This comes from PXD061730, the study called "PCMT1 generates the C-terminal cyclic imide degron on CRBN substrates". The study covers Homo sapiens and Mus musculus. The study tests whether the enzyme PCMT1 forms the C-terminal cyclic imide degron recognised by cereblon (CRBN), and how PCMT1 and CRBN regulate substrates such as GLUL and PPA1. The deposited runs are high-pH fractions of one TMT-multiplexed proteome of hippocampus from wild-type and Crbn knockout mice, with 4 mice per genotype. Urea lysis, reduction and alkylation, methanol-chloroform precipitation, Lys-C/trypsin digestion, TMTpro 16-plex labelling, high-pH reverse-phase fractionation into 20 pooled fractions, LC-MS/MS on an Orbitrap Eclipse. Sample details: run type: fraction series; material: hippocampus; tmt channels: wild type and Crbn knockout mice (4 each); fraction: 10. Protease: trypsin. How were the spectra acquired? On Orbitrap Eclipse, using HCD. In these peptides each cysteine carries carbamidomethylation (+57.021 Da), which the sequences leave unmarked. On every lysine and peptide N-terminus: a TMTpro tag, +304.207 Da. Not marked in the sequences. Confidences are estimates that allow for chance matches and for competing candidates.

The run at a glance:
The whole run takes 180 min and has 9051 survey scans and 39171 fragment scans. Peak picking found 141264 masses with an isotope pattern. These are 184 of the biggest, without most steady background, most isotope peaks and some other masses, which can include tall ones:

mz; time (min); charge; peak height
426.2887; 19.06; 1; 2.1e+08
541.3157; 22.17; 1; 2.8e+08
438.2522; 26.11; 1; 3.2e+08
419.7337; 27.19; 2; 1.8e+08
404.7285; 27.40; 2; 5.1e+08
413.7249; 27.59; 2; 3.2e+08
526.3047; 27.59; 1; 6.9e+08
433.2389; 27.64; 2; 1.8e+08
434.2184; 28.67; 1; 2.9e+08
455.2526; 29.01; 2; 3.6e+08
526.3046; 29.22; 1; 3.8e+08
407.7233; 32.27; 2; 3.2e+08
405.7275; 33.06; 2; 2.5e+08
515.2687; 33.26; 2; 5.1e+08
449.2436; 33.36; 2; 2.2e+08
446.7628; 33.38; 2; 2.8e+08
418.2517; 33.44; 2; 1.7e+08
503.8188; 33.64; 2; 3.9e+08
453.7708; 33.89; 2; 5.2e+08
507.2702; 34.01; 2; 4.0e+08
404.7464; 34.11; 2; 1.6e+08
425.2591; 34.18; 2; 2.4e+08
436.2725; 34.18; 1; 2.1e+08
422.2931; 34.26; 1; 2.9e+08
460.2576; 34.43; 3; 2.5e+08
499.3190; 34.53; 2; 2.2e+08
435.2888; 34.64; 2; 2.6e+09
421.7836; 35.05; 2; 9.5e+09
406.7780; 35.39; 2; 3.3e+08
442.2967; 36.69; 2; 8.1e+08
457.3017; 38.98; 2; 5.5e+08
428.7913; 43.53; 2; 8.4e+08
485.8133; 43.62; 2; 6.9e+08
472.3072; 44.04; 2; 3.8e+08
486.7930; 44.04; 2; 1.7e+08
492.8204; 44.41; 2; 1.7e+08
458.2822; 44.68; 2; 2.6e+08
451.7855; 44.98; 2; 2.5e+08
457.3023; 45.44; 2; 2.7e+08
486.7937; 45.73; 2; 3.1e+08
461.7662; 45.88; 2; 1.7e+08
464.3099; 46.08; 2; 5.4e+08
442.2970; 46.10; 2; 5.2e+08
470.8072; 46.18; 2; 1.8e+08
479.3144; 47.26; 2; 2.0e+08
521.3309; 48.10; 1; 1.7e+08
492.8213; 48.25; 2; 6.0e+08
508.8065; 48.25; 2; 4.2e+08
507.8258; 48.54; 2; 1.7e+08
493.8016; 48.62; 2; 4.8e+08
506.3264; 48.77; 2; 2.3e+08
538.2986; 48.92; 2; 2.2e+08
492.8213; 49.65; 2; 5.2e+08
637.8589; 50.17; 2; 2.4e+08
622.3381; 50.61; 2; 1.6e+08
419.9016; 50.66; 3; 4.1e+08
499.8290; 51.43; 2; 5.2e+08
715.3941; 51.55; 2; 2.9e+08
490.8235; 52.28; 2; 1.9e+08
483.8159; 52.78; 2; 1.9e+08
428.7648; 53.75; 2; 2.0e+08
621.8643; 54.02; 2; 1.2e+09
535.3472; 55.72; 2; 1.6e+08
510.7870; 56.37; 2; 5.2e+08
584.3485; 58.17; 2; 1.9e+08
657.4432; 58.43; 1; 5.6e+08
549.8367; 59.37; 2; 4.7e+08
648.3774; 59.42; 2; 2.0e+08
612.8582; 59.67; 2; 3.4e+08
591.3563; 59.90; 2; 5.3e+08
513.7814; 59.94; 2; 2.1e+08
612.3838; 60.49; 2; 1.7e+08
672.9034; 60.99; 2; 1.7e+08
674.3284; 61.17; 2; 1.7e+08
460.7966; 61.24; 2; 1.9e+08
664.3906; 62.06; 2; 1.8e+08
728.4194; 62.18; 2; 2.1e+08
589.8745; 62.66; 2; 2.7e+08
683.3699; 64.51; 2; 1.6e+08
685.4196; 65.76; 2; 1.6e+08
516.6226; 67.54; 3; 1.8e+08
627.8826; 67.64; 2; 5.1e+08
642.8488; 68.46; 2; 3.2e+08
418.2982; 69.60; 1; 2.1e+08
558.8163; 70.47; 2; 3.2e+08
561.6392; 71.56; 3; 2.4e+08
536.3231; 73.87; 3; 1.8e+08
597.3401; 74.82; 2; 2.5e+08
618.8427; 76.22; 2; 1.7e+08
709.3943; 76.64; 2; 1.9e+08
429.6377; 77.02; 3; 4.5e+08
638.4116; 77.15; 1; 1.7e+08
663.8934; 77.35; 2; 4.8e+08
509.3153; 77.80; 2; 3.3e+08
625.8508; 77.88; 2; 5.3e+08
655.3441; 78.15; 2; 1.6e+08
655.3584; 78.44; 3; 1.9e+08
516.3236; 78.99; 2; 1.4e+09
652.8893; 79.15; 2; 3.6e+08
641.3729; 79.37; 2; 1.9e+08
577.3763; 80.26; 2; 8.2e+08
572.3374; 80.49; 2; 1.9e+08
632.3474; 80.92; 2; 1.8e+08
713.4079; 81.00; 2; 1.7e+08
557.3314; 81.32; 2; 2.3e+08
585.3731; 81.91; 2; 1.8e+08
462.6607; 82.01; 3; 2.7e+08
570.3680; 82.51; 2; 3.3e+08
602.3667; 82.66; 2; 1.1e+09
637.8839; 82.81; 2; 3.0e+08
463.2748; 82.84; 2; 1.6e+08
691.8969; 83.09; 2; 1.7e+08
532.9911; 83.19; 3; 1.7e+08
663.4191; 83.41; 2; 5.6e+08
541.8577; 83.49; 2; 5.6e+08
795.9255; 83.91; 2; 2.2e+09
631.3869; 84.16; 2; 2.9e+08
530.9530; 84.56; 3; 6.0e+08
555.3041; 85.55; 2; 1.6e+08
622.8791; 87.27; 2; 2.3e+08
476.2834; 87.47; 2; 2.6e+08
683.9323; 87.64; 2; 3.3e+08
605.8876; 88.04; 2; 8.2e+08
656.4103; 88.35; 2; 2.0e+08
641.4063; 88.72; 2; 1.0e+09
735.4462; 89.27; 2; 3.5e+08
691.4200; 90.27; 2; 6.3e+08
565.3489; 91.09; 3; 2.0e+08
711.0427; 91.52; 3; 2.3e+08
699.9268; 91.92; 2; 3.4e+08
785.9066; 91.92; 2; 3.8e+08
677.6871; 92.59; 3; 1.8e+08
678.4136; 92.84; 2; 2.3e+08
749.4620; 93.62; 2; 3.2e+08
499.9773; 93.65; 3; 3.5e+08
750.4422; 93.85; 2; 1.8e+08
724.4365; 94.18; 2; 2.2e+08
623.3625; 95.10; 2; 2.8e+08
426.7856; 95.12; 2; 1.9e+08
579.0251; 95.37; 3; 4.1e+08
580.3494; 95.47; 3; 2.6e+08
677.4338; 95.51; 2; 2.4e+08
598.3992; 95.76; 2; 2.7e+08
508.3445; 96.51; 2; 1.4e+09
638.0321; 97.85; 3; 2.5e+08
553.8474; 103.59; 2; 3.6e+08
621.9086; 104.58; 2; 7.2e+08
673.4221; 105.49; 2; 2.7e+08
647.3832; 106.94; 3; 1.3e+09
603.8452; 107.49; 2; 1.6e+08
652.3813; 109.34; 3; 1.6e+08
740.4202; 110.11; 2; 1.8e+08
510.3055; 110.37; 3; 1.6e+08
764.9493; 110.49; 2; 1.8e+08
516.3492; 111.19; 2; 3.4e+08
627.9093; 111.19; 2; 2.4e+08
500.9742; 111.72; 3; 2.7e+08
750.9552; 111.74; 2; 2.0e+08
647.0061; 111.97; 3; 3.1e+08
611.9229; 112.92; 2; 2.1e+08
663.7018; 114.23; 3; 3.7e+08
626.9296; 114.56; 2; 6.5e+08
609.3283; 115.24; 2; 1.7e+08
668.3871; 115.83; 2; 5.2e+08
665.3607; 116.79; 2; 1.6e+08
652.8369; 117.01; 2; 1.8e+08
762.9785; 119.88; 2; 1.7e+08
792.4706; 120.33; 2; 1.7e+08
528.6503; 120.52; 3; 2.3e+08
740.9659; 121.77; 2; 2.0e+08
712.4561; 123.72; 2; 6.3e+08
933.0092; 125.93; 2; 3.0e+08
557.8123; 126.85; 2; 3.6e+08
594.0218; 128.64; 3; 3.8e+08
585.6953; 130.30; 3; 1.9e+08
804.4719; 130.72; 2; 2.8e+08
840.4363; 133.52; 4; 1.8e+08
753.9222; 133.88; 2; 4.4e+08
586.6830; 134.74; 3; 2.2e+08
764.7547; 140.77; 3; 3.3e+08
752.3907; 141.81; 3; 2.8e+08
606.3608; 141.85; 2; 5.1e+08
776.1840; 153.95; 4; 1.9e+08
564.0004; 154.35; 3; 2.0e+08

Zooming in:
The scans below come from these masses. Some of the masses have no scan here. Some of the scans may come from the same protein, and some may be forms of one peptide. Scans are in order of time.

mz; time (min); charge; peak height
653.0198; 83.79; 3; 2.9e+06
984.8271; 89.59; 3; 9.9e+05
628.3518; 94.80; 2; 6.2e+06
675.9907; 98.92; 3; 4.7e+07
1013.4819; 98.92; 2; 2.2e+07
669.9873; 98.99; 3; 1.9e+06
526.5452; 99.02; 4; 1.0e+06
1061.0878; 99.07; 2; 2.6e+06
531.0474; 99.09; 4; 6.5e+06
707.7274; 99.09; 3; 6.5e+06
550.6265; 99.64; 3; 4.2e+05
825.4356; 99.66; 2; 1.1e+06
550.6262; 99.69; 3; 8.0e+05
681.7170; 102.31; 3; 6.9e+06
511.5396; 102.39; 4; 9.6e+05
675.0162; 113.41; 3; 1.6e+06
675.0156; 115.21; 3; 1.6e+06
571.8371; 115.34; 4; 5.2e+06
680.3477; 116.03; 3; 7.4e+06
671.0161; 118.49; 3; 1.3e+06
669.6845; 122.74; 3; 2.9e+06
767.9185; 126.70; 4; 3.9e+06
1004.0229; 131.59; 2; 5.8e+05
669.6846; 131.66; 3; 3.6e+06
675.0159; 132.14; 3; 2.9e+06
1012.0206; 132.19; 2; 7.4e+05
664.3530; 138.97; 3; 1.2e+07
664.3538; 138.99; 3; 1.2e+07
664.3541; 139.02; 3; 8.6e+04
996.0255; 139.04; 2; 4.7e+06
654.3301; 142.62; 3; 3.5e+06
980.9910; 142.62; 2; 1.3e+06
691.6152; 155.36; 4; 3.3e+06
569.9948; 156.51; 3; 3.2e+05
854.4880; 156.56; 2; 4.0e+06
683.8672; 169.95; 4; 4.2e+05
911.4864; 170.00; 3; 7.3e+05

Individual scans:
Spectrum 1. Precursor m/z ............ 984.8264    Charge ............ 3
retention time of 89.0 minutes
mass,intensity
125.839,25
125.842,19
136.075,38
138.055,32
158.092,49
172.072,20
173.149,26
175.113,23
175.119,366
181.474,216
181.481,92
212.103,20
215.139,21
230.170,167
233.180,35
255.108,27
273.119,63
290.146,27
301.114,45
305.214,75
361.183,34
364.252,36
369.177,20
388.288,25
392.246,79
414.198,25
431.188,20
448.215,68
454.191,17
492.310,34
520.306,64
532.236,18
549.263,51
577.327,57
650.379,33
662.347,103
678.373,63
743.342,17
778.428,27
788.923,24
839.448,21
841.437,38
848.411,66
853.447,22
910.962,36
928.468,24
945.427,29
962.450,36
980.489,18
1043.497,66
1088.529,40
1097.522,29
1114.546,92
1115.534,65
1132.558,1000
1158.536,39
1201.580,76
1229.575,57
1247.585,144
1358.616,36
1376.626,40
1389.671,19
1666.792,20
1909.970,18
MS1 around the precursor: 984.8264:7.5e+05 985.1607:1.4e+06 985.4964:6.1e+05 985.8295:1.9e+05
Matched peaks: y1 = 175.119, y2 = 290.146, y3 = 361.183, y4 = 448.215, y5 = 549.263, y6 = 662.347, y8 = 848.411, y9 = 962.450, y11 = 1132.558, y12 = 1247.585, y13 = 1376.626, y15 = 1909.970, b1 = 392.246, b2 = 520.306, b3 = 577.327, b4 = 678.373, b5 = 841.437, b6 = 928.468, b7 = 1043.497, b9^2 = 788.923, b10^2 = 853.447, b11^2 = 910.962, b21^2 = 1389.671, y1-NH3 = 158.092, y2-NH3 = 273.119, y4-NH3 = 431.188, y5-NH3 = 532.236, y9-NH3 = 945.427, y11-H2O = 1114.546, y11-NH3 = 1115.534, y12-H2O = 1229.575, y13-H2O = 1358.616, a1 = 364.252, a2 = 492.310, a4 = 650.379, int(NG) = 172.072, int(LT) = 215.139, int(NGE) = 301.114, int(INGE) = 414.198, int(DTKE) = 778.428, imm Y = 136.075, tag ion = 305.214
Putative peptide: SQGTYSDTKEN(deam)GINGELTSADR, 99%

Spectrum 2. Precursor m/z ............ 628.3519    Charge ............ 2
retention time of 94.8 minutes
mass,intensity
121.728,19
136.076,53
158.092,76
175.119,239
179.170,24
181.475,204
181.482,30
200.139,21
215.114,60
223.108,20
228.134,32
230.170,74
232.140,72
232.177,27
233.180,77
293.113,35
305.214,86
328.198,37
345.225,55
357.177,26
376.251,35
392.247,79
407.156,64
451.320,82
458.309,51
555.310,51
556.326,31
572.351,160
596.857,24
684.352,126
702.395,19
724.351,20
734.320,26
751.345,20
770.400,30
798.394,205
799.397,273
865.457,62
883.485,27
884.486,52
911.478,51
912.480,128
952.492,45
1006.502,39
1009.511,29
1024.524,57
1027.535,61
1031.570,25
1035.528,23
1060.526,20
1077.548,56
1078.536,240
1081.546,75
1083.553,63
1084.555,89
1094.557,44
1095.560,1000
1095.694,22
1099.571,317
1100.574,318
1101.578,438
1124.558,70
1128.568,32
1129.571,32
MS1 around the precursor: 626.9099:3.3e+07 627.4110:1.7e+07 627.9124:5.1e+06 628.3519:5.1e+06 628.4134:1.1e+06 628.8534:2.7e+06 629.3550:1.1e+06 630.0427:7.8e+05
Matched peaks: y1 = 175.119, y2 = 232.140, y3 = 345.225, y4 = 458.309, y5 = 572.351, b1 = 392.247, b2 = 555.310, b3 = 684.352, b4 = 798.394, b5 = 911.478, y1-NH3 = 158.092, y2-NH3 = 215.114, y3-NH3 = 328.198, a4 = 770.400, a5 = 883.485, int(ENL) = 357.177, int(YEN) = 407.156, imm Y = 136.076, tag ion = 305.214
Putative peptide: SYENLLGR, 99%

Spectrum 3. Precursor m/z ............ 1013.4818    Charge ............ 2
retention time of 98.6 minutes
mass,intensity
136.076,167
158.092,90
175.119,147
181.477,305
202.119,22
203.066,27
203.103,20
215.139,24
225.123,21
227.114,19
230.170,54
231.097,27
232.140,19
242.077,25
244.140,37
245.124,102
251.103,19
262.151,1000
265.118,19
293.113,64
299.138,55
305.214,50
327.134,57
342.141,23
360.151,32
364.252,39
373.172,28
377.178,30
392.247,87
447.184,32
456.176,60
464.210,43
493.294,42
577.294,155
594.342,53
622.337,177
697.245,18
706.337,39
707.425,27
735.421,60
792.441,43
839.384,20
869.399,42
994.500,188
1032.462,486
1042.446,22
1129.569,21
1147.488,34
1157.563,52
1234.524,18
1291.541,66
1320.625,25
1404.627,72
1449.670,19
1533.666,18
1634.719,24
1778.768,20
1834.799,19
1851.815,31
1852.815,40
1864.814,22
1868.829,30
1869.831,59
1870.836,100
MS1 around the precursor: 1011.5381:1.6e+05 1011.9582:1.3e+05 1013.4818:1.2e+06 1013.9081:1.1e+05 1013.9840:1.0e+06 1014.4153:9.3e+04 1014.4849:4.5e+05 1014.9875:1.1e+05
Matched peaks: y1 = 175.119, y2 = 262.151, y3 = 377.178, y4 = 464.210, y5 = 577.294, y6 = 706.337, y7 = 869.399, y8 = 1032.462, y9 = 1147.488, y10 = 1234.524, y11 = 1291.541, y12 = 1404.627, y13 = 1533.666, y14 = 1634.719, b1 = 392.247, b2 = 493.294, b3 = 622.337, b4 = 735.421, b5 = 792.441, b7 = 994.500, b8 = 1157.563, b9 = 1320.625, b10 = 1449.670, y1-NH3 = 158.092, y2-H2O = 244.140, y2-NH3 = 245.124, y3-NH3 = 360.151, y4-NH3 = 447.184, a1 = 364.252, a3 = 594.342, a4 = 707.425, a8 = 1129.569, int(SD) = 203.066, int(TE-CO) = 203.103, int(TE) = 231.097, int(YE-CO) = 265.118, int(YE) = 293.113, int(YY-CO) = 299.138, int(YY) = 327.134, int(LGSD) = 373.172, int(YYE) = 456.176, imm Y = 136.076, tag ion = 305.214
Putative peptide: STELGSDYYELSDSR, 99%

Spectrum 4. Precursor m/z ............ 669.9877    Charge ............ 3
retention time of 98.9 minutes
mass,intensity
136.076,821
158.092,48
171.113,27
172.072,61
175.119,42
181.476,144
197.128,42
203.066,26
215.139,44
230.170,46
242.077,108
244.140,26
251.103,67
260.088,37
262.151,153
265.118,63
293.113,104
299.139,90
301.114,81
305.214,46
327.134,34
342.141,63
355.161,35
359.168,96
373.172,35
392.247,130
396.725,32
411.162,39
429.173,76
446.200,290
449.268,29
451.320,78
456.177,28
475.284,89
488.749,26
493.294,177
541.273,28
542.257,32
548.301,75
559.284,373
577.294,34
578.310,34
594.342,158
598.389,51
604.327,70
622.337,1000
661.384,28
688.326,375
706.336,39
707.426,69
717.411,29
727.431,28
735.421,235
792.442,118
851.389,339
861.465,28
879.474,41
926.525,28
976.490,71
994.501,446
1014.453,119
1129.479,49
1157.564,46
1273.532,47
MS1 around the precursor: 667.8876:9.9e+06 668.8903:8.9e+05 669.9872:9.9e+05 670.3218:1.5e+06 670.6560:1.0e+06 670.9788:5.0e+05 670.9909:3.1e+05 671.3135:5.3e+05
Matched peaks: nothing assigned
Putative peptide: no peptide assigned

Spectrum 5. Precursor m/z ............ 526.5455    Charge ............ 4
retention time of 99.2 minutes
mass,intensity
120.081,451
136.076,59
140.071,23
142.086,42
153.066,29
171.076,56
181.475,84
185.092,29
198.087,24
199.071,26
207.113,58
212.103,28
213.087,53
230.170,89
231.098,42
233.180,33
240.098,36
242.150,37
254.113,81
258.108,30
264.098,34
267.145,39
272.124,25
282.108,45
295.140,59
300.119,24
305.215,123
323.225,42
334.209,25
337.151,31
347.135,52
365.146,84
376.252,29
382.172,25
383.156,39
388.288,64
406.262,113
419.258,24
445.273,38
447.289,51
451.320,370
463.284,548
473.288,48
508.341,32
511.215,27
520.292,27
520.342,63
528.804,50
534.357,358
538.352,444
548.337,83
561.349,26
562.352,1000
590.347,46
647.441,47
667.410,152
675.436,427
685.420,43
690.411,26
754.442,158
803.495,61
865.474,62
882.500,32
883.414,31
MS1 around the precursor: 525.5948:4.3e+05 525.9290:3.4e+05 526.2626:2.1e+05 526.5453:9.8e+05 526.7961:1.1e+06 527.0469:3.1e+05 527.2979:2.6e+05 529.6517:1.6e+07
Matched peaks: nothing assigned
Putative peptide: no confident match

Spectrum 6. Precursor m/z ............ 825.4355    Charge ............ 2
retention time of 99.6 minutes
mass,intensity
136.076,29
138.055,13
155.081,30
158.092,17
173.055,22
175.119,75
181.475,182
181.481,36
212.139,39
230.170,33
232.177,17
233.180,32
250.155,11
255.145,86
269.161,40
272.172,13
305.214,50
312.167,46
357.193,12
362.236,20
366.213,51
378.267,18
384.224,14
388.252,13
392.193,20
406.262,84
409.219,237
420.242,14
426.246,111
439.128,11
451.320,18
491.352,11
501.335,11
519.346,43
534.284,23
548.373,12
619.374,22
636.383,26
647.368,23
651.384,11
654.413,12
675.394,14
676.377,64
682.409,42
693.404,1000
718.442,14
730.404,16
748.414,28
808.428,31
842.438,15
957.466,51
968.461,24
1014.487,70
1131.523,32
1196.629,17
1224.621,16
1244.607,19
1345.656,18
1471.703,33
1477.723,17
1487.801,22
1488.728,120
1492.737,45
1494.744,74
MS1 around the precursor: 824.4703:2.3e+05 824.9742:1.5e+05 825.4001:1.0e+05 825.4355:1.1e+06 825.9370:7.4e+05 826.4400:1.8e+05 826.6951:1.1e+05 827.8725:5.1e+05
Matched peaks: y1 = 175.119, y2 = 272.172, y4 = 426.246, y6 = 636.383, y7 = 693.404, y8 = 808.428, y9 = 968.461, y10 = 1131.523, y11 = 1244.607, b1 = 406.262, b2 = 519.346, b3 = 682.409, b4 = 842.438, b5 = 957.466, b6 = 1014.487, b8 = 1224.621, y1-NH3 = 158.092, y2-NH3 = 255.145, y3-NH3 = 312.167, y4-NH3 = 409.219, y7-NH3 = 676.377, b2-H2O = 501.335, a1 = 378.267, a2 = 491.352, a3 = 654.413, a8 = 1196.629, int(GP) = 155.081, int(DG) = 173.055, int(YCD) = 439.128, imm Y = 136.076, tag ion = 305.214
Putative peptide: TLYCDGPLPGPR, 99%

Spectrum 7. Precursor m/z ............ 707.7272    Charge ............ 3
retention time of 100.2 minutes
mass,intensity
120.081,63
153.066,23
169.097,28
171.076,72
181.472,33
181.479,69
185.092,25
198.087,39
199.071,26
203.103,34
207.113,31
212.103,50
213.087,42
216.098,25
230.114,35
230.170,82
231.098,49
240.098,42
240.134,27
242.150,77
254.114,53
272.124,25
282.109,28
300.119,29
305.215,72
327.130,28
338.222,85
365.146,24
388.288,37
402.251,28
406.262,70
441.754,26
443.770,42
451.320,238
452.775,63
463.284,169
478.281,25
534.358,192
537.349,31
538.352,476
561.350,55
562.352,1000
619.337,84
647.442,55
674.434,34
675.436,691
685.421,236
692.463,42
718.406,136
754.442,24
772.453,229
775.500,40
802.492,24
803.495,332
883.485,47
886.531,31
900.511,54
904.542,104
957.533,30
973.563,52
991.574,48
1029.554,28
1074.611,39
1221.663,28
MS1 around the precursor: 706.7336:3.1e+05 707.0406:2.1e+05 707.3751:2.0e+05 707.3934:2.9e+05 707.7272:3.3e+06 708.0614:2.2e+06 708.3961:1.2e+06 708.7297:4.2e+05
Matched peaks: y1 = 451.320, y2 = 538.352, y3 = 685.421, y4 = 772.453, y5 = 900.511, y6 = 1029.554, b1 = 406.262, b2 = 463.284, b3 = 562.352, b4 = 675.436, b5 = 803.495, b6 = 904.542, b7 = 991.574, b9 = 1221.663, y4-H2O = 754.442, y5-NH3 = 883.485, y5-H2O^2 = 441.754, b6-H2O = 886.531, b7-H2O = 973.563, b8-H2O = 1074.611, a3 = 534.358, a4 = 647.442, a5 = 775.500, int(QS-H2O) = 198.087, int(TE-CO) = 203.103, int(QT-H2O) = 212.103, int(TE-H2O) = 213.087, int(QS) = 216.098, int(QT) = 230.114, int(TE) = 231.098, int(IQ) = 242.150, imm F = 120.081, tag ion = 305.215
Putative peptide: TGVIQTSTEQSFSK, 99%

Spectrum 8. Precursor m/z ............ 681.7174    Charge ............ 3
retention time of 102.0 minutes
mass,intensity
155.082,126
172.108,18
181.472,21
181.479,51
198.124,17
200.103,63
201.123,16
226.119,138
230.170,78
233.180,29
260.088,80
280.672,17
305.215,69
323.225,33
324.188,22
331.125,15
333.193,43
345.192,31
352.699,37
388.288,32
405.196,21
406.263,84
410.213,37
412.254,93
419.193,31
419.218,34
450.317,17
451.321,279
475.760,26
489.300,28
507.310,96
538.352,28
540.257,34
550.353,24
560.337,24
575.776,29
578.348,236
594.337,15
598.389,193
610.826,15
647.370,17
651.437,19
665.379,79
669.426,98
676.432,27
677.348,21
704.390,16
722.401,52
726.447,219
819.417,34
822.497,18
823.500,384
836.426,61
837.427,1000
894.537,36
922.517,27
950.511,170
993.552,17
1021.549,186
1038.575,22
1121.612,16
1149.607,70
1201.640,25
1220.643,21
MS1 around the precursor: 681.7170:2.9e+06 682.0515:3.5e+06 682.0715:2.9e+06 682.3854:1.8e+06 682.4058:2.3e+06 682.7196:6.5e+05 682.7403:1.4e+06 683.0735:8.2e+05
Matched peaks: y1 = 451.321, y2 = 598.389, y3 = 669.426, y4 = 726.447, y5 = 823.500, y5^2 = 412.254, y6 = 894.537, b1 = 406.263, b2 = 507.310, b3 = 578.348, b4 = 665.379, b5 = 722.401, b6 = 837.427, b7 = 950.511, b8 = 1021.549, b9 = 1149.607, b10 = 1220.643, b2-H2O = 489.300, b3-H2O = 560.337, b4-H2O = 647.370, b5-H2O = 704.390, b6-H2O = 819.417, a3 = 550.353, a7 = 922.517, a8 = 993.552, a9 = 1121.612, int(PG) = 155.082, int(AQ-CO) = 172.108, int(AQ) = 200.103, int(APG) = 226.119, int(SGD) = 260.088, int(ASGD) = 331.125, tag ion = 305.215
Putative peptide: TTASGDLAQAPGAFK, 99%

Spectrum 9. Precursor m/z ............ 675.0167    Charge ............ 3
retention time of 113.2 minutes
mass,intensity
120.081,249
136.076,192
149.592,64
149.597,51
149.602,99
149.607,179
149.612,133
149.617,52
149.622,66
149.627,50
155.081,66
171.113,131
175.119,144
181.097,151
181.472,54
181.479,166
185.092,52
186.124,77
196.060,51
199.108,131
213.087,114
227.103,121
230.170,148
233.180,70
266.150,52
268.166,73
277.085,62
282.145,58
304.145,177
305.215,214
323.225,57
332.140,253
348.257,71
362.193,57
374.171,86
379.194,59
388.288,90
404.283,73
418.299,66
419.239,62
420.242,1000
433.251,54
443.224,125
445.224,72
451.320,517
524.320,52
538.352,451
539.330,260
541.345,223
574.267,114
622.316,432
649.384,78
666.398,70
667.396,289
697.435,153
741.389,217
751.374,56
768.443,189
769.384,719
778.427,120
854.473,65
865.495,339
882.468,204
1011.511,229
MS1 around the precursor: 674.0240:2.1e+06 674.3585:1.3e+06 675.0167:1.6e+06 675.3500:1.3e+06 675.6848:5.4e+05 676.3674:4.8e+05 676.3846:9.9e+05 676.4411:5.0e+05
Matched peaks: y1 = 451.320, y2 = 538.352, y3 = 667.396, y4 = 768.443, y5 = 865.495, y5^2 = 433.251, b1 = 420.242, b2 = 622.316, b3 = 769.384, b4 = 882.468, b5 = 1011.511, y3-H2O = 649.384, b3-H2O = 751.374, a3 = 741.389, a4 = 854.473, int(PT-CO) = 171.113, int(PT-H2O) = 181.097, int(PT) = 199.108, int(EM(ox)) = 277.085, imm F = 120.081, tag ion = 305.215
Putative peptide: DW(ox)FIEM(ox)PTESK, 90%

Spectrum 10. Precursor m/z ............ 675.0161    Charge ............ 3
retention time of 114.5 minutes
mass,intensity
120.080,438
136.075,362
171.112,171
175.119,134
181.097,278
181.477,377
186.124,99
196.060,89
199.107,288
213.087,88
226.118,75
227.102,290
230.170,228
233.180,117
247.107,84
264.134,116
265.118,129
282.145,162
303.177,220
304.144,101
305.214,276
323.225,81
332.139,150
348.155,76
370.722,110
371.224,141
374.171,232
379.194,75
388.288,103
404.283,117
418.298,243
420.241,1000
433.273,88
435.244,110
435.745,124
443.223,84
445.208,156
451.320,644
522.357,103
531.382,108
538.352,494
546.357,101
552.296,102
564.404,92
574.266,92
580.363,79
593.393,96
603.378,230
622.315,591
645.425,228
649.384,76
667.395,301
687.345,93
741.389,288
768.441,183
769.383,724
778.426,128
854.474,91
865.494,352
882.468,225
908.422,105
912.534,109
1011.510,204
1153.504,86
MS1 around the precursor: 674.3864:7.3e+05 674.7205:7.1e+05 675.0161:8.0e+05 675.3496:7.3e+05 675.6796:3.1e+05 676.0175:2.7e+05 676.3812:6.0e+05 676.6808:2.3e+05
Same precursor as scan 9. Shared peaks include scan 9's b3, b4, b5, y1, y2, y3, y4 and y5.
Matched peaks: y1 = 451.320, y2 = 538.352, y3 = 667.395, y4 = 768.441, y5 = 865.494, b1 = 420.241, b2 = 622.315, b3 = 769.383, b4 = 882.468, b5 = 1011.510, y3-H2O = 649.384, a3 = 741.389, a4 = 854.474, int(PT-CO) = 171.112, int(PT-H2O) = 181.097, int(PT) = 199.107, imm F = 120.080, tag ion = 305.214
Putative peptide: DW(ox)FIEM(ox)PTESK, 90%

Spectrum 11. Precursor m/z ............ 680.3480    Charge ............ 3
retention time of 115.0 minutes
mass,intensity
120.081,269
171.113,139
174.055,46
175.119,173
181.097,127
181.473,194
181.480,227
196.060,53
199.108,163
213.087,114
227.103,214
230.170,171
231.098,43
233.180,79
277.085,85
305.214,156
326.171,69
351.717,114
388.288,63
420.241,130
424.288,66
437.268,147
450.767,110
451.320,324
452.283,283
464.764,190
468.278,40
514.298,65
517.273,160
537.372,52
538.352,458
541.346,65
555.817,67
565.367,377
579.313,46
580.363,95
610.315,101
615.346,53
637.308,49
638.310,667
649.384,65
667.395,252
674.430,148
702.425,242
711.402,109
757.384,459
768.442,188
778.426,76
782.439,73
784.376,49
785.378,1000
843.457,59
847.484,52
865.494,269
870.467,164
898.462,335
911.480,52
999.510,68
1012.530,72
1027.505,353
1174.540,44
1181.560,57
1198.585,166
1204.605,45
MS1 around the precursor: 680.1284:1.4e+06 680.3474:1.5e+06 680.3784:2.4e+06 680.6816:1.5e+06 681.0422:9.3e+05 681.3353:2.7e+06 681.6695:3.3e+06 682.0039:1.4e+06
Compared with scan 9, the neutral mass is about 15.99 Da heavier. Recurring here: scan 9's b1, y1, y2, y3, y4 and y5. Moved by the same mass: that scan's b2 to 638.310, b3 to 785.378, b4 to 898.462, b5 to 1027.505.
Matched peaks: y1 = 451.320, y2 = 538.352, y3 = 667.395, y4 = 768.442, y5 = 865.494, y6 = 1012.530, b1 = 420.241, b2 = 638.310, b3 = 785.378, b4 = 898.462, b5 = 1027.505, b6 = 1174.540, y3-H2O = 649.384, y5-H2O = 847.484, a2 = 610.315, a3 = 757.384, a4 = 870.467, a5 = 999.510, int(PT-CO) = 171.113, int(PT-H2O) = 181.097, int(PT) = 199.108, int(TE-H2O) = 213.087, int(TE) = 231.098, int(EM(ox)) = 277.085, imm F = 120.081, tag ion = 305.214
Putative peptide: DW(diox)FIEM(ox)PTESK, 90%

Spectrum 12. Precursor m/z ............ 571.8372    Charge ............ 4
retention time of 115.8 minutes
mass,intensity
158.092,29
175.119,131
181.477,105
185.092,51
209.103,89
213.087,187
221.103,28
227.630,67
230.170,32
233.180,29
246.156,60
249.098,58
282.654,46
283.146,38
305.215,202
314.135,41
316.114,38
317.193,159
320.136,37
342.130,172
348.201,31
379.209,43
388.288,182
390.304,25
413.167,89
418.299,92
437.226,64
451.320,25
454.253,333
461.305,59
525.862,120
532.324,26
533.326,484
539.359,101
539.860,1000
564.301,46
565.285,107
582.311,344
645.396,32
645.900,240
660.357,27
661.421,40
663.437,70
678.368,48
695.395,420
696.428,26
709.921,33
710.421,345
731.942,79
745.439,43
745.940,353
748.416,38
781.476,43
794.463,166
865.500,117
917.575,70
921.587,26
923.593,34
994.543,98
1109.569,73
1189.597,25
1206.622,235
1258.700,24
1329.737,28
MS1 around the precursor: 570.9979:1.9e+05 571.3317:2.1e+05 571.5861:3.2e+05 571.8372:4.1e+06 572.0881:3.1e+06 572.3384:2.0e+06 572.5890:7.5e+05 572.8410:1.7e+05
Matched peaks: y1 = 175.119, y2 = 246.156, y3 = 317.193, y4 = 454.253, y4^2 = 227.630, y5 = 582.311, y6 = 695.395, y6^2 = 348.201, y7 = 794.463, y8 = 865.500, y9 = 994.543, y10 = 1109.569, y11 = 1206.622, b1 = 418.299, b2 = 533.326, b4^2 = 539.860, b6^2 = 645.900, b7^2 = 710.421, b8^2 = 745.940, y1-NH3 = 158.092, y4-NH3 = 437.226, y5-NH3 = 565.285, y5-NH3^2 = 283.146, y6-NH3 = 678.368, y11-NH3 = 1189.597, a1 = 390.304, int(PD-CO) = 185.092, int(HA) = 209.103, int(PD) = 213.087, int(DEA) = 316.114, int(PDE) = 342.130, int(LQH) = 379.209, int(PDEA) = 413.167, int(DIK) = 661.421, tag ion = 305.215
Putative peptide: LDIKPDEAVLQHAAR, 99%

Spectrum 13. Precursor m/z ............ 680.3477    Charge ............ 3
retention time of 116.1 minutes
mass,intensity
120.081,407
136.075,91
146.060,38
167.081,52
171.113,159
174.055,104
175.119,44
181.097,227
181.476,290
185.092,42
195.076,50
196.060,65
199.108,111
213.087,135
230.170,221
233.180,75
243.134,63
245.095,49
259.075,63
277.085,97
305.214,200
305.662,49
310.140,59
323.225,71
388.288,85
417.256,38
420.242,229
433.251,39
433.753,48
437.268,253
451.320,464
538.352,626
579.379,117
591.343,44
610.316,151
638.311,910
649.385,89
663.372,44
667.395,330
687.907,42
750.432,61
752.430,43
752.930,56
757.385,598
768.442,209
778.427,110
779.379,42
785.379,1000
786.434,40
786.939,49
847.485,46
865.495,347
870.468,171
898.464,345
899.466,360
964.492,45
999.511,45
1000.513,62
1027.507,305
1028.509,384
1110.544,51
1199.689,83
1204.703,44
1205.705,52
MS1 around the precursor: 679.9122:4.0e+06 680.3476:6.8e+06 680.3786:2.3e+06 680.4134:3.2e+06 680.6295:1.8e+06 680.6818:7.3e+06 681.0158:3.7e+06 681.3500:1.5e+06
Same precursor as scan 11. The peaks in common include scan 11's b3, b4, b5, y1, y2, y3, y4 and y5.
Matched peaks: y1 = 451.320, y2 = 538.352, y3 = 667.395, y4 = 768.442, y5 = 865.495, y5^2 = 433.251, b1 = 420.242, b2 = 638.311, b3 = 785.379, b4 = 898.464, b5 = 1027.507, y3-H2O = 649.385, y4-H2O = 750.432, y5-H2O = 847.485, b6-CH4SO = 1110.544, a2 = 610.316, a3 = 757.385, a4 = 870.468, a5 = 999.511, int(PT-CO) = 171.113, int(PT-H2O) = 181.097, int(PT) = 199.108, int(IE) = 243.134, int(M(ox)P) = 245.095, int(EM(ox)-H2O) = 259.075, int(EM(ox)) = 277.085, imm F = 120.081, tag ion = 305.214, b4 13C = 899.466, b5 13C = 1028.509
Putative peptide: DW(diox)FIEM(ox)PTESK, 90%

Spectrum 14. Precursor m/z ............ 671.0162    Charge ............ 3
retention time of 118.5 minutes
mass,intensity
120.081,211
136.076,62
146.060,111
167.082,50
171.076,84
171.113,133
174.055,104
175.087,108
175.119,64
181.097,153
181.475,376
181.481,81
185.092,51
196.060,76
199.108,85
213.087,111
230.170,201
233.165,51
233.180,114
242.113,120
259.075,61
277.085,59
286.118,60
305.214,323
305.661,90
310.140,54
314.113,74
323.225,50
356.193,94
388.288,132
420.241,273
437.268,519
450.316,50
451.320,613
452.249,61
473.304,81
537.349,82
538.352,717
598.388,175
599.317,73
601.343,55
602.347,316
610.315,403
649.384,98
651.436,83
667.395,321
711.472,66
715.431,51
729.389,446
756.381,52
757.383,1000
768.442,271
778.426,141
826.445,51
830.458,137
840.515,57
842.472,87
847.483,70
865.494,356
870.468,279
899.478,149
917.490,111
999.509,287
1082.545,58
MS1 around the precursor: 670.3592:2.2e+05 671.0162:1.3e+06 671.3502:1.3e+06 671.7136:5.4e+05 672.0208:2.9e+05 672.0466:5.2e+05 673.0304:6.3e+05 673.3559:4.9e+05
Against scan 10, the neutral mass is about 12.00 Da lighter. Shared peaks include that scan's b1, y1, y2, y3, y4 and y5. Moved by the same mass: scan 10's b2 to 610.315, b3 to 757.383, b4 to 870.468, b5 to 999.509.
Matched peaks: y1 = 451.320, y2 = 538.352, y3 = 667.395, y4 = 768.442, y5 = 865.494, b1 = 420.241, b2 = 610.315, b3 = 757.383, b4 = 870.468, b5 = 999.509, y3-H2O = 649.384, y5-H2O = 847.483, b6-CH4SO = 1082.545, a3 = 729.389, a4 = 842.472, int(PT-CO) = 171.113, int(PT-H2O) = 181.097, int(PT) = 199.108, int(EM(ox)-H2O) = 259.075, int(EM(ox)) = 277.085, imm F = 120.081, tag ion = 305.214
Putative peptide: DW(kyn)FIEM(ox)PTESK, 90%

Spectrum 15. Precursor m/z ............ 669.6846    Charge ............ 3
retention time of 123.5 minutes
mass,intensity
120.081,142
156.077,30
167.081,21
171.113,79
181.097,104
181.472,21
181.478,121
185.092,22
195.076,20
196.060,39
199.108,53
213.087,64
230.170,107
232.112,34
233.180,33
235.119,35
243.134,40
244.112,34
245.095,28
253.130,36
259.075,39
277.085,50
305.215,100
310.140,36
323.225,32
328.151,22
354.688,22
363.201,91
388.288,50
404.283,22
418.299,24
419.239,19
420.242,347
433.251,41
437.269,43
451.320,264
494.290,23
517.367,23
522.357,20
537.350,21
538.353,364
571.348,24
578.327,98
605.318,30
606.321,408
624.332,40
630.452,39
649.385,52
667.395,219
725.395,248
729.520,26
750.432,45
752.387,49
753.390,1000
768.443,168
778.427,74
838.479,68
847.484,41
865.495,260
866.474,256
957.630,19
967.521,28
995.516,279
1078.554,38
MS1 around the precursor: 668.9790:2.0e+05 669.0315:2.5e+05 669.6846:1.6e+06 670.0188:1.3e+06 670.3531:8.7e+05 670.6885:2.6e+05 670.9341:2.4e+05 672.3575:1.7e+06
Compared with scan 10, the neutral mass is about 15.99 Da lighter. Shared peaks include that scan's b1, y1, y2, y3, y4 and y5. Moved by the same mass: that scan's b2 to 606.321, b3 to 753.390, b4 to 866.474, b5 to 995.516.
Matched peaks: y1 = 451.320, y2 = 538.353, y3 = 667.395, y4 = 768.443, y5 = 865.495, y5^2 = 433.251, b1 = 420.242, b2 = 606.321, b3 = 753.390, b4 = 866.474, b5 = 995.516, y3-H2O = 649.385, y4-H2O = 750.432, y5-H2O = 847.484, b6-CH4SO = 1078.554, a2 = 578.327, a3 = 725.395, a4 = 838.479, a5 = 967.521, int(PT-CO) = 171.113, int(PT-H2O) = 181.097, int(PT) = 199.108, int(IE) = 243.134, int(M(ox)P) = 245.095, int(EM(ox)-H2O) = 259.075, int(EM(ox)) = 277.085, int(PTE-H2O) = 310.140, int(PTE) = 328.151, imm F = 120.081, tag ion = 305.215
Putative peptide: DWFIEM(ox)PTESK, 99%

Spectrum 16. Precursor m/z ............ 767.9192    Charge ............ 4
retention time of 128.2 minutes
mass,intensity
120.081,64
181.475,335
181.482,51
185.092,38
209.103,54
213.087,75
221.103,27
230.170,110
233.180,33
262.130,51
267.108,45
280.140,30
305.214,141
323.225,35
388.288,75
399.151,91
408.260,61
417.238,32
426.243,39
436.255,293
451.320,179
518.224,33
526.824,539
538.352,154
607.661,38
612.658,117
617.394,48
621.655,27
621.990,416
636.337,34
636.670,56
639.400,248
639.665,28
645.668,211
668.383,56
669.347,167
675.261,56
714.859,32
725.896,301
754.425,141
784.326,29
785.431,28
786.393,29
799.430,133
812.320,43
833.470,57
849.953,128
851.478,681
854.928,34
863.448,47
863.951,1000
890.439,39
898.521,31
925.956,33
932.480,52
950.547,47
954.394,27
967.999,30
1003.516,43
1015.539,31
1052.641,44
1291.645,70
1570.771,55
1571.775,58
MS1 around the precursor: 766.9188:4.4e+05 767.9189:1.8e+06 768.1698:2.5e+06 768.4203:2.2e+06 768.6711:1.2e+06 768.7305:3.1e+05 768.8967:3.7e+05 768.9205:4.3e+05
Matched peaks: y1 = 451.320, y2 = 538.352, y3 = 639.400, y4 = 754.425, y5 = 851.478, y5^2 = 426.243, y6 = 950.547, y14^3 = 621.655, b1 = 436.255, b4 = 1052.641, b4^2 = 526.824, b7^2 = 668.383, b8^2 = 725.896, b9^2 = 799.430, b10^2 = 863.951, b11^2 = 932.480, b11^3 = 621.990, b12^2 = 967.999, b12^3 = 645.668, b13^2 = 1003.516, b13^3 = 669.347, y5-H2O = 833.470, y5-H2O^2 = 417.238, a1 = 408.260, int(PS) = 185.092, int(HA) = 209.103, int(PD) = 213.087, int(EH) = 267.108, int(HAA) = 280.140, int(PGED) = 399.151, int(PSK) = 617.394, int(PGEDFE) = 675.261, imm F = 120.081, tag ion = 305.214
Putative peptide: MPSKPGEDFEHAALVPDTSK, 99%

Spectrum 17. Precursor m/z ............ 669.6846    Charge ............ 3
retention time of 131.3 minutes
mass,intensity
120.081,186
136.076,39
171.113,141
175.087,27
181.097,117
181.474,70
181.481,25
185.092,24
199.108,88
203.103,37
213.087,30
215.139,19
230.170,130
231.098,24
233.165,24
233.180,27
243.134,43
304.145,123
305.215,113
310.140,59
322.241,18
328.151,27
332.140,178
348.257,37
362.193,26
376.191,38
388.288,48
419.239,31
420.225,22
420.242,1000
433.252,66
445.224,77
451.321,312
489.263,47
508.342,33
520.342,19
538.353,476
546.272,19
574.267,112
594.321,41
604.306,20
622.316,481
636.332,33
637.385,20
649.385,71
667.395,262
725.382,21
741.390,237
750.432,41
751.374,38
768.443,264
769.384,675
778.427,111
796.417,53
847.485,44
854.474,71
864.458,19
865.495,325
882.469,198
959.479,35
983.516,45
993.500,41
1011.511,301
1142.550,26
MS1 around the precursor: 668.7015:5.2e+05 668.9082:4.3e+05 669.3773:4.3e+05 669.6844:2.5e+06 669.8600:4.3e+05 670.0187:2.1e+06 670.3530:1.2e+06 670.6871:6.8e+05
The same precursor as scan 15, but 8 min later. A modification may sit on another residue here, which would move the fragments between the two sites. Recurring here: scan 15's b1, y1, y2, y3, y4, y5 and y5^2.
Matched peaks: y1 = 451.321, y2 = 538.353, y3 = 667.395, y4 = 768.443, y5 = 865.495, y5^2 = 433.252, b1 = 420.242, b2 = 622.316, b3 = 769.384, b4 = 882.469, b5 = 1011.511, b6 = 1142.550, y2-H2O = 520.342, y3-H2O = 649.385, y4-H2O = 750.432, y5-H2O = 847.485, b2-H2O = 604.306, b3-H2O = 751.374, b4-H2O = 864.458, b5-H2O = 993.500, a2 = 594.321, a3 = 741.390, a4 = 854.474, a5 = 983.516, int(PT-CO) = 171.113, int(PT-H2O) = 181.097, int(PT) = 199.108, int(TE-CO) = 203.103, int(TE-H2O) = 213.087, int(IE-CO) = 215.139, int(TE) = 231.098, int(IE) = 243.134, int(PTE-H2O) = 310.140, int(PTE) = 328.151, imm F = 120.081, tag ion = 305.215
Putative peptide: DW(ox)FIEMPTESK, 90%

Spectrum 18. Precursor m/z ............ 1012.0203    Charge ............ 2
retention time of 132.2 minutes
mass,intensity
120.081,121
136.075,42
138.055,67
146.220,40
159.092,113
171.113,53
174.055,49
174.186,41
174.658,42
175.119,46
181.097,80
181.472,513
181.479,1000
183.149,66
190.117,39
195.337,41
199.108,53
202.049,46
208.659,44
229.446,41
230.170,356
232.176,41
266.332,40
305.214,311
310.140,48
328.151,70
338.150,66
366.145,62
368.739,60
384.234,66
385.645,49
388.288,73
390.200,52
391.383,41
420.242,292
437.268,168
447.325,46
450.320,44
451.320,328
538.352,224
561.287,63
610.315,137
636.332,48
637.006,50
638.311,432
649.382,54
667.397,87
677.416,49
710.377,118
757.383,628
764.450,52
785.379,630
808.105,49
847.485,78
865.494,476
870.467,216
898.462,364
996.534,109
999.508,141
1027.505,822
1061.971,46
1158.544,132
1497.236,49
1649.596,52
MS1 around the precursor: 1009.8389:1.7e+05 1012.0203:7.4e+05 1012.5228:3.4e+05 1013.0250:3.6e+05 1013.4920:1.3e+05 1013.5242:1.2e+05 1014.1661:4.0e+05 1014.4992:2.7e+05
Relative to scan 13, this peptide measures about 16.00 Da lighter. Recurring here: scan 13's b2, b3, b4, b5, y1, y2, y3 and y5.
Matched peaks: y1 = 451.320, y2 = 538.352, y3 = 667.397, y5 = 865.494, y6 = 996.534, b1 = 420.242, b2 = 638.311, b3 = 785.379, b4 = 898.462, b5 = 1027.505, b6 = 1158.544, y3-H2O = 649.382, y5-H2O = 847.485, a2 = 610.315, a3 = 757.383, a4 = 870.467, a5 = 999.508, int(PT-CO) = 171.113, int(PT-H2O) = 181.097, int(PT) = 199.108, int(PTE-H2O) = 310.140, int(PTE) = 328.151, int(W(diox)F-CO) = 338.150, int(W(diox)F) = 366.145, int(FIE) = 390.200, imm F = 120.081, imm W = 159.092, tag ion = 305.214
Putative peptide: DW(diox)FIEMPTESK, 90%

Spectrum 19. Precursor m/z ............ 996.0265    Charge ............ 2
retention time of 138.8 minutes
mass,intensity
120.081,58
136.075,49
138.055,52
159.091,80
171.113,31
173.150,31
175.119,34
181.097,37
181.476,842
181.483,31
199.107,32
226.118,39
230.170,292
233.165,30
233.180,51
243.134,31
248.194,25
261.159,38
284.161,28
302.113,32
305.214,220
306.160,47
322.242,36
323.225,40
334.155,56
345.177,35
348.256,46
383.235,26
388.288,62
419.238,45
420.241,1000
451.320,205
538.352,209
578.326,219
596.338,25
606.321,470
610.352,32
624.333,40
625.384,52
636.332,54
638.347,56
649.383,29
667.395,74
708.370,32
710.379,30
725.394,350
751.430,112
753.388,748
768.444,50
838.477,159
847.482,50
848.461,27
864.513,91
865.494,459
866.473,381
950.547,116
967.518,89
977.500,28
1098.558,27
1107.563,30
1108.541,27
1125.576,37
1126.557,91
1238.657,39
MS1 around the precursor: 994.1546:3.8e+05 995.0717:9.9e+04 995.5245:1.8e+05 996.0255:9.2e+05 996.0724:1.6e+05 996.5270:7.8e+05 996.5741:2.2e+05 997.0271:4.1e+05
Relative to scan 15, the neutral mass is about 15.99 Da lighter. Recurring here: scan 15's b2, b3, b4, y1, y2, y3, y4 and y5.
Matched peaks: y1 = 451.320, y2 = 538.352, y3 = 667.395, y4 = 768.444, y5 = 865.494, y7 = 1125.576, y8 = 1238.657, b1 = 420.241, b2 = 606.321, b3 = 753.388, b4 = 866.473, b6 = 1126.557, y3-H2O = 649.383, y5-H2O = 847.482, y7-H2O = 1107.563, b4-H2O = 848.461, b5-H2O = 977.500, b6-H2O = 1108.541, a2 = 578.326, a3 = 725.394, a4 = 838.477, a6 = 1098.558, int(PT-CO) = 171.113, int(PT-H2O) = 181.097, int(PT) = 199.107, int(FI-CO) = 233.165, int(IE) = 243.134, int(FI) = 261.159, int(WF-CO) = 306.160, int(WF) = 334.155, imm F = 120.081, imm W = 159.091, tag ion = 305.214
Putative peptide: DWFIEMPTESK, 99%

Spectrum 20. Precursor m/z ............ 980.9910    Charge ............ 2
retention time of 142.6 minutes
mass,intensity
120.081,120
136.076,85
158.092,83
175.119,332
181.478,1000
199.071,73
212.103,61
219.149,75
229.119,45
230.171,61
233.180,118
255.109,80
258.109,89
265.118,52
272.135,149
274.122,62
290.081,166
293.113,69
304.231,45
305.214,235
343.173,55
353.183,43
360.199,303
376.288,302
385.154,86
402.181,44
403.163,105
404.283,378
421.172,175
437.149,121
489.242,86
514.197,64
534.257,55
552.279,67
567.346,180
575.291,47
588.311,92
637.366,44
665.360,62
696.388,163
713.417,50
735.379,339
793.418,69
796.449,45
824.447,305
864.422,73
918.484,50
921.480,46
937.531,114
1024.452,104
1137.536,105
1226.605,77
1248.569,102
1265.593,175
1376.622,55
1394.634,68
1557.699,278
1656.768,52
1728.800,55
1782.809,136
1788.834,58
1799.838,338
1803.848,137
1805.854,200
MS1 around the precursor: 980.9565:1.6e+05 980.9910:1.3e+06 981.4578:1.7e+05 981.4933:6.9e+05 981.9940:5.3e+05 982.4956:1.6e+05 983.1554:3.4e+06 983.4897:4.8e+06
Matched peaks: y1 = 175.119, y3 = 360.199, y4 = 489.242, y5 = 588.311, y6 = 735.379, y7 = 864.422, y8 = 1024.452, y9 = 1137.536, y10 = 1265.593, y11 = 1394.634, y12 = 1557.699, b1 = 404.283, b2 = 567.346, b3 = 696.388, b4 = 824.447, b5 = 937.531, b7 = 1226.605, y1-NH3 = 158.092, y2-NH3 = 272.135, y3-NH3 = 343.173, y10-NH3 = 1248.569, y11-H2O = 1376.622, a1 = 376.288, a4 = 796.449, int(VE) = 229.119, int(EQ) = 258.109, int(YE-CO) = 265.118, int(LC) = 274.122, int(CE) = 290.081, int(YE) = 293.113, int(LCE-H2O) = 385.154, int(QLC) = 402.181, int(LCE) = 403.163, int(YEQ) = 421.172, int(CEF) = 437.149, int(YEQL) = 534.257, imm F = 120.081, imm Y = 136.076, tag ion = 305.214
Putative peptide: VYEQLCEFVEANR, 99%

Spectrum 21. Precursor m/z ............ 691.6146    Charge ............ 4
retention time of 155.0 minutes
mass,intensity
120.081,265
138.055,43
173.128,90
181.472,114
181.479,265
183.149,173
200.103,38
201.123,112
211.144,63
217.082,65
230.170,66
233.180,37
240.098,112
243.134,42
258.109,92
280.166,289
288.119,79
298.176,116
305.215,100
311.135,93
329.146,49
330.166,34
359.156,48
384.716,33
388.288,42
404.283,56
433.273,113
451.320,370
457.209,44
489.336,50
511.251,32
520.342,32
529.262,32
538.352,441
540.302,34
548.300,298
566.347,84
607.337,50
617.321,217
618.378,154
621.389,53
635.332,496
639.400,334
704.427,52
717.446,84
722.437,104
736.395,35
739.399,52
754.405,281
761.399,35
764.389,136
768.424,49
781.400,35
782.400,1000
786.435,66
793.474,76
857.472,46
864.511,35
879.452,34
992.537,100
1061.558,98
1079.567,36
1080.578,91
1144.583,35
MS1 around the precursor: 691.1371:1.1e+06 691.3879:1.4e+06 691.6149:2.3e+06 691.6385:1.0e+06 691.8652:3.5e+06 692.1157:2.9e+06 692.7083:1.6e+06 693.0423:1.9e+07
Matched peaks: y1 = 451.320, y2 = 538.352, y3 = 639.400, y4 = 786.435, y5 = 857.472, y8 = 1144.583, b1 = 433.273, b2 = 548.300, b3 = 635.332, b4 = 782.400, b5 = 879.452, b6 = 992.537, b7 = 1079.567, y2-H2O = 520.342, y3-H2O = 621.389, y4-CH4SO = 722.437, y4-H2O = 768.424, y4-H2O^2 = 384.716, y5-CH4SO = 793.474, y6-CH4SO = 864.511, b3-H2O = 617.321, b4-H2O = 764.389, b7-H2O = 1061.558, a3 = 607.337, a4 = 754.405, int(IS-CO) = 173.128, int(PI-CO) = 183.149, int(QA) = 200.103, int(IS) = 201.123, int(PI) = 211.144, int(TD) = 217.082, int(EQ-H2O) = 240.098, int(LE) = 243.134, int(EQ) = 258.109, int(PIS-H2O) = 280.166, int(TDA) = 288.119, int(PIS) = 298.176, int(EQA-H2O) = 311.135, int(EQA) = 329.146, int(SLE) = 330.166, int(TDAA) = 359.156, int(PISLE) = 540.302, imm F = 120.081, tag ion = 305.215
Putative peptide: QDSFPISLEQAVTDAAM(ox)TSK, 99%

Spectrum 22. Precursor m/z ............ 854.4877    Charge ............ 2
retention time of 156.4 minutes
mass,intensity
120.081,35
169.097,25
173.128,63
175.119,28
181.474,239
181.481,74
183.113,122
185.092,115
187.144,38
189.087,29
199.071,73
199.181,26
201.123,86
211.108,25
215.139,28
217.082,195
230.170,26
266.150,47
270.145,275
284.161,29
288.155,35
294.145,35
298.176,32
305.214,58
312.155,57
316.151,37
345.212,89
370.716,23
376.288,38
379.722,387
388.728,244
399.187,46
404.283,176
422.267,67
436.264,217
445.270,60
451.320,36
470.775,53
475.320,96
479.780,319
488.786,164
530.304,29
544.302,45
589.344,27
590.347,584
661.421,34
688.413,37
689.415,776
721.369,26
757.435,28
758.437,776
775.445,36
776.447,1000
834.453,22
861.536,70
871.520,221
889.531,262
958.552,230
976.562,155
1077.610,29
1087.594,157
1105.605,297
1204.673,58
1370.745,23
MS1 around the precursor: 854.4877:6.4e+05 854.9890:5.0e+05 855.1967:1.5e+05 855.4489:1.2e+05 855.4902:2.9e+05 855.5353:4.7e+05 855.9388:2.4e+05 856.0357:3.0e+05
Matched peaks: b1 = 404.283, b2 = 475.320, b3 = 590.347, b4 = 689.415, b5 = 776.447, b6 = 889.531, b7 = 976.562, b8 = 1105.605, b9 = 1204.673, b5-H2O = 758.437, b6-H2O = 871.520, b7-H2O = 958.552, b8-H2O = 1087.594, a1 = 376.288, a4 = 661.421, a6 = 861.536, a8 = 1077.610, int(SI-CO) = 173.128, int(SI-H2O) = 183.113, int(TL-CO) = 187.144, int(SE-CO) = 189.087, int(SE-H2O) = 199.071, int(SI) = 201.123, int(TL) = 215.139, int(SE) = 217.082, int(SIS-H2O) = 270.145, int(SIS) = 288.155, int(SEV) = 316.151, tag ion = 305.214
Putative peptide: VADVSISEVTTLLG, 99%

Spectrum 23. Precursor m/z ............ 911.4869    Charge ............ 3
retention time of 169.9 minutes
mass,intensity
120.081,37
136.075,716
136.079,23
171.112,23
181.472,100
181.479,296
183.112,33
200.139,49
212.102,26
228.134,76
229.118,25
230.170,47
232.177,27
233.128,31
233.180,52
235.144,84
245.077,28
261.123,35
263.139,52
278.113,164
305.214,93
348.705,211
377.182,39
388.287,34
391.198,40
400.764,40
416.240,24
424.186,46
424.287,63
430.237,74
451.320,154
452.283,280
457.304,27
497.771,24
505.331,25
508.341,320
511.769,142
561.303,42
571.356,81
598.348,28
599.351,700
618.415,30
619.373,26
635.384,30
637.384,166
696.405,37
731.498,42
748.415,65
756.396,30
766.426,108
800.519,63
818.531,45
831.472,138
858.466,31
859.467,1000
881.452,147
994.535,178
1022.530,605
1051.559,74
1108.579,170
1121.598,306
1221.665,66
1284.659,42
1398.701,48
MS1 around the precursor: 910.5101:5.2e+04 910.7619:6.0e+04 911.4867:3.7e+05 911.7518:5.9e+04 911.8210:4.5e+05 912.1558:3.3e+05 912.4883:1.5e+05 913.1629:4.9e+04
Matched peaks: y1 = 451.320, y2 = 508.341, y3 = 637.384, y4 = 766.426, y5 = 881.452, y6 = 994.535, y6^2 = 497.771, y7 = 1051.559, y8 = 1108.579, y9 = 1221.665, b1 = 452.283, b2 = 599.351, b3 = 696.405, b4 = 859.467, b5 = 1022.530, b6 = 1121.598, b7 = 1284.659, b8 = 1398.701, y3-H2O = 619.373, y4-H2O = 748.415, a1 = 424.287, a2 = 571.356, a4 = 831.472, int(IG) = 171.112, int(NI-CO) = 200.139, int(NI) = 228.134, int(LD) = 229.118, int(PY-CO) = 233.128, int(YV-CO) = 235.144, int(DE) = 245.077, int(PY) = 261.123, int(YV) = 263.139, int(YN) = 278.113, int(VYN) = 377.182, int(YNI) = 391.198, int(PYY) = 424.186, imm F = 120.081, imm Y = 136.075, tag ion = 305.214
Putative peptide: FFPYYVYNIIGGLDEEGK, 99%

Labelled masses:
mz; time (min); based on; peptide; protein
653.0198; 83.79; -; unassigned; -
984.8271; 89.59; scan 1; SQGTYSDTKEN(deam)GINGELTSADR; Map2
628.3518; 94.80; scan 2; SYENLLGR; Ajm1
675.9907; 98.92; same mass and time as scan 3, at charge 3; STELGSDYYELSDSR; Map2
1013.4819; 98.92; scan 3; STELGSDYYELSDSR; Map2
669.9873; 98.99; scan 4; unassigned; -
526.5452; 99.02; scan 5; unassigned; -
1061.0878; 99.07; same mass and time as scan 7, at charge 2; TGVIQTSTEQSFSK; Map2
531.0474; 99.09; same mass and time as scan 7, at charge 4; TGVIQTSTEQSFSK; Map2
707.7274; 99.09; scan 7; TGVIQTSTEQSFSK; Map2
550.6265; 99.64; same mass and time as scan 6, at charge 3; TLYCDGPLPGPR; Ajm1
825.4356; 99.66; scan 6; TLYCDGPLPGPR; Ajm1
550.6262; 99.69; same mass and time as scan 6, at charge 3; TLYCDGPLPGPR; Ajm1
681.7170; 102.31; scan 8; TTASGDLAQAPGAFK; a variant or close relative of Map2
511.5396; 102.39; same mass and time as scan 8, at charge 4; TTASGDLAQAPGAFK; a variant or close relative of Map2
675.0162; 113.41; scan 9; DW(ox)FIEM(ox)PTESK; Map2
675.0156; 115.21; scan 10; DW(ox)FIEM(ox)PTESK; Map2
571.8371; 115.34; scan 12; LDIKPDEAVLQHAAR; Ajm1
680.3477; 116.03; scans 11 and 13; DW(diox)FIEM(ox)PTESK; Map2
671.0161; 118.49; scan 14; DW(kyn)FIEM(ox)PTESK; Map2
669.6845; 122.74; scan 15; DWFIEM(ox)PTESK; Map2
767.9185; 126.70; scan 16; MPSKPGEDFEHAALVPDTSK; Map2
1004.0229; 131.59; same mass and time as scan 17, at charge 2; DW(ox)FIEMPTESK; Map2
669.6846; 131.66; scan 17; DW(ox)FIEMPTESK; Map2
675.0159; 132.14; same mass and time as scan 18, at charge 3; DW(diox)FIEMPTESK; Map2
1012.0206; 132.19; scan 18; DW(diox)FIEMPTESK; Map2
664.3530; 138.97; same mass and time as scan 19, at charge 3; DWFIEMPTESK; Map2
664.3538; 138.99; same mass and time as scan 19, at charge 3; DWFIEMPTESK; Map2
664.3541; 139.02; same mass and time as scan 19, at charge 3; DWFIEMPTESK; Map2
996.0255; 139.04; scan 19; DWFIEMPTESK; Map2
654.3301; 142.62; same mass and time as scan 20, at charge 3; VYEQLCEFVEANR; Ajm1
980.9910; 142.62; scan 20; VYEQLCEFVEANR; Ajm1
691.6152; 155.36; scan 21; QDSFPISLEQAVTDAAM(ox)TSK; Map2
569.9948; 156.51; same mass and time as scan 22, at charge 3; VADVSISEVTTLLG; Map2
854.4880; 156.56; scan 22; VADVSISEVTTLLG; Map2
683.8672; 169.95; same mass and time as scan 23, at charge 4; FFPYYVYNIIGGLDEEGK; Psmb1
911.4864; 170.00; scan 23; FFPYYVYNIIGGLDEEGK; Psmb1

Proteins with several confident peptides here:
- Scans 1, 3, 7, 8, 9, 10, 11, 13, 14, 15, 16, 17, 18, 19, 21 and 22: 8 peptides of Microtubule-associated protein 2 (Map2, P20357) or of its close relatives.
- Scans 2, 6, 12 and 20: 4 peptides of Apical junction component 1 homolog (Ajm1, A2AJA9). These scans cover residues 188-202, 251-262, 468-475 and 918-930 of its 974 residues.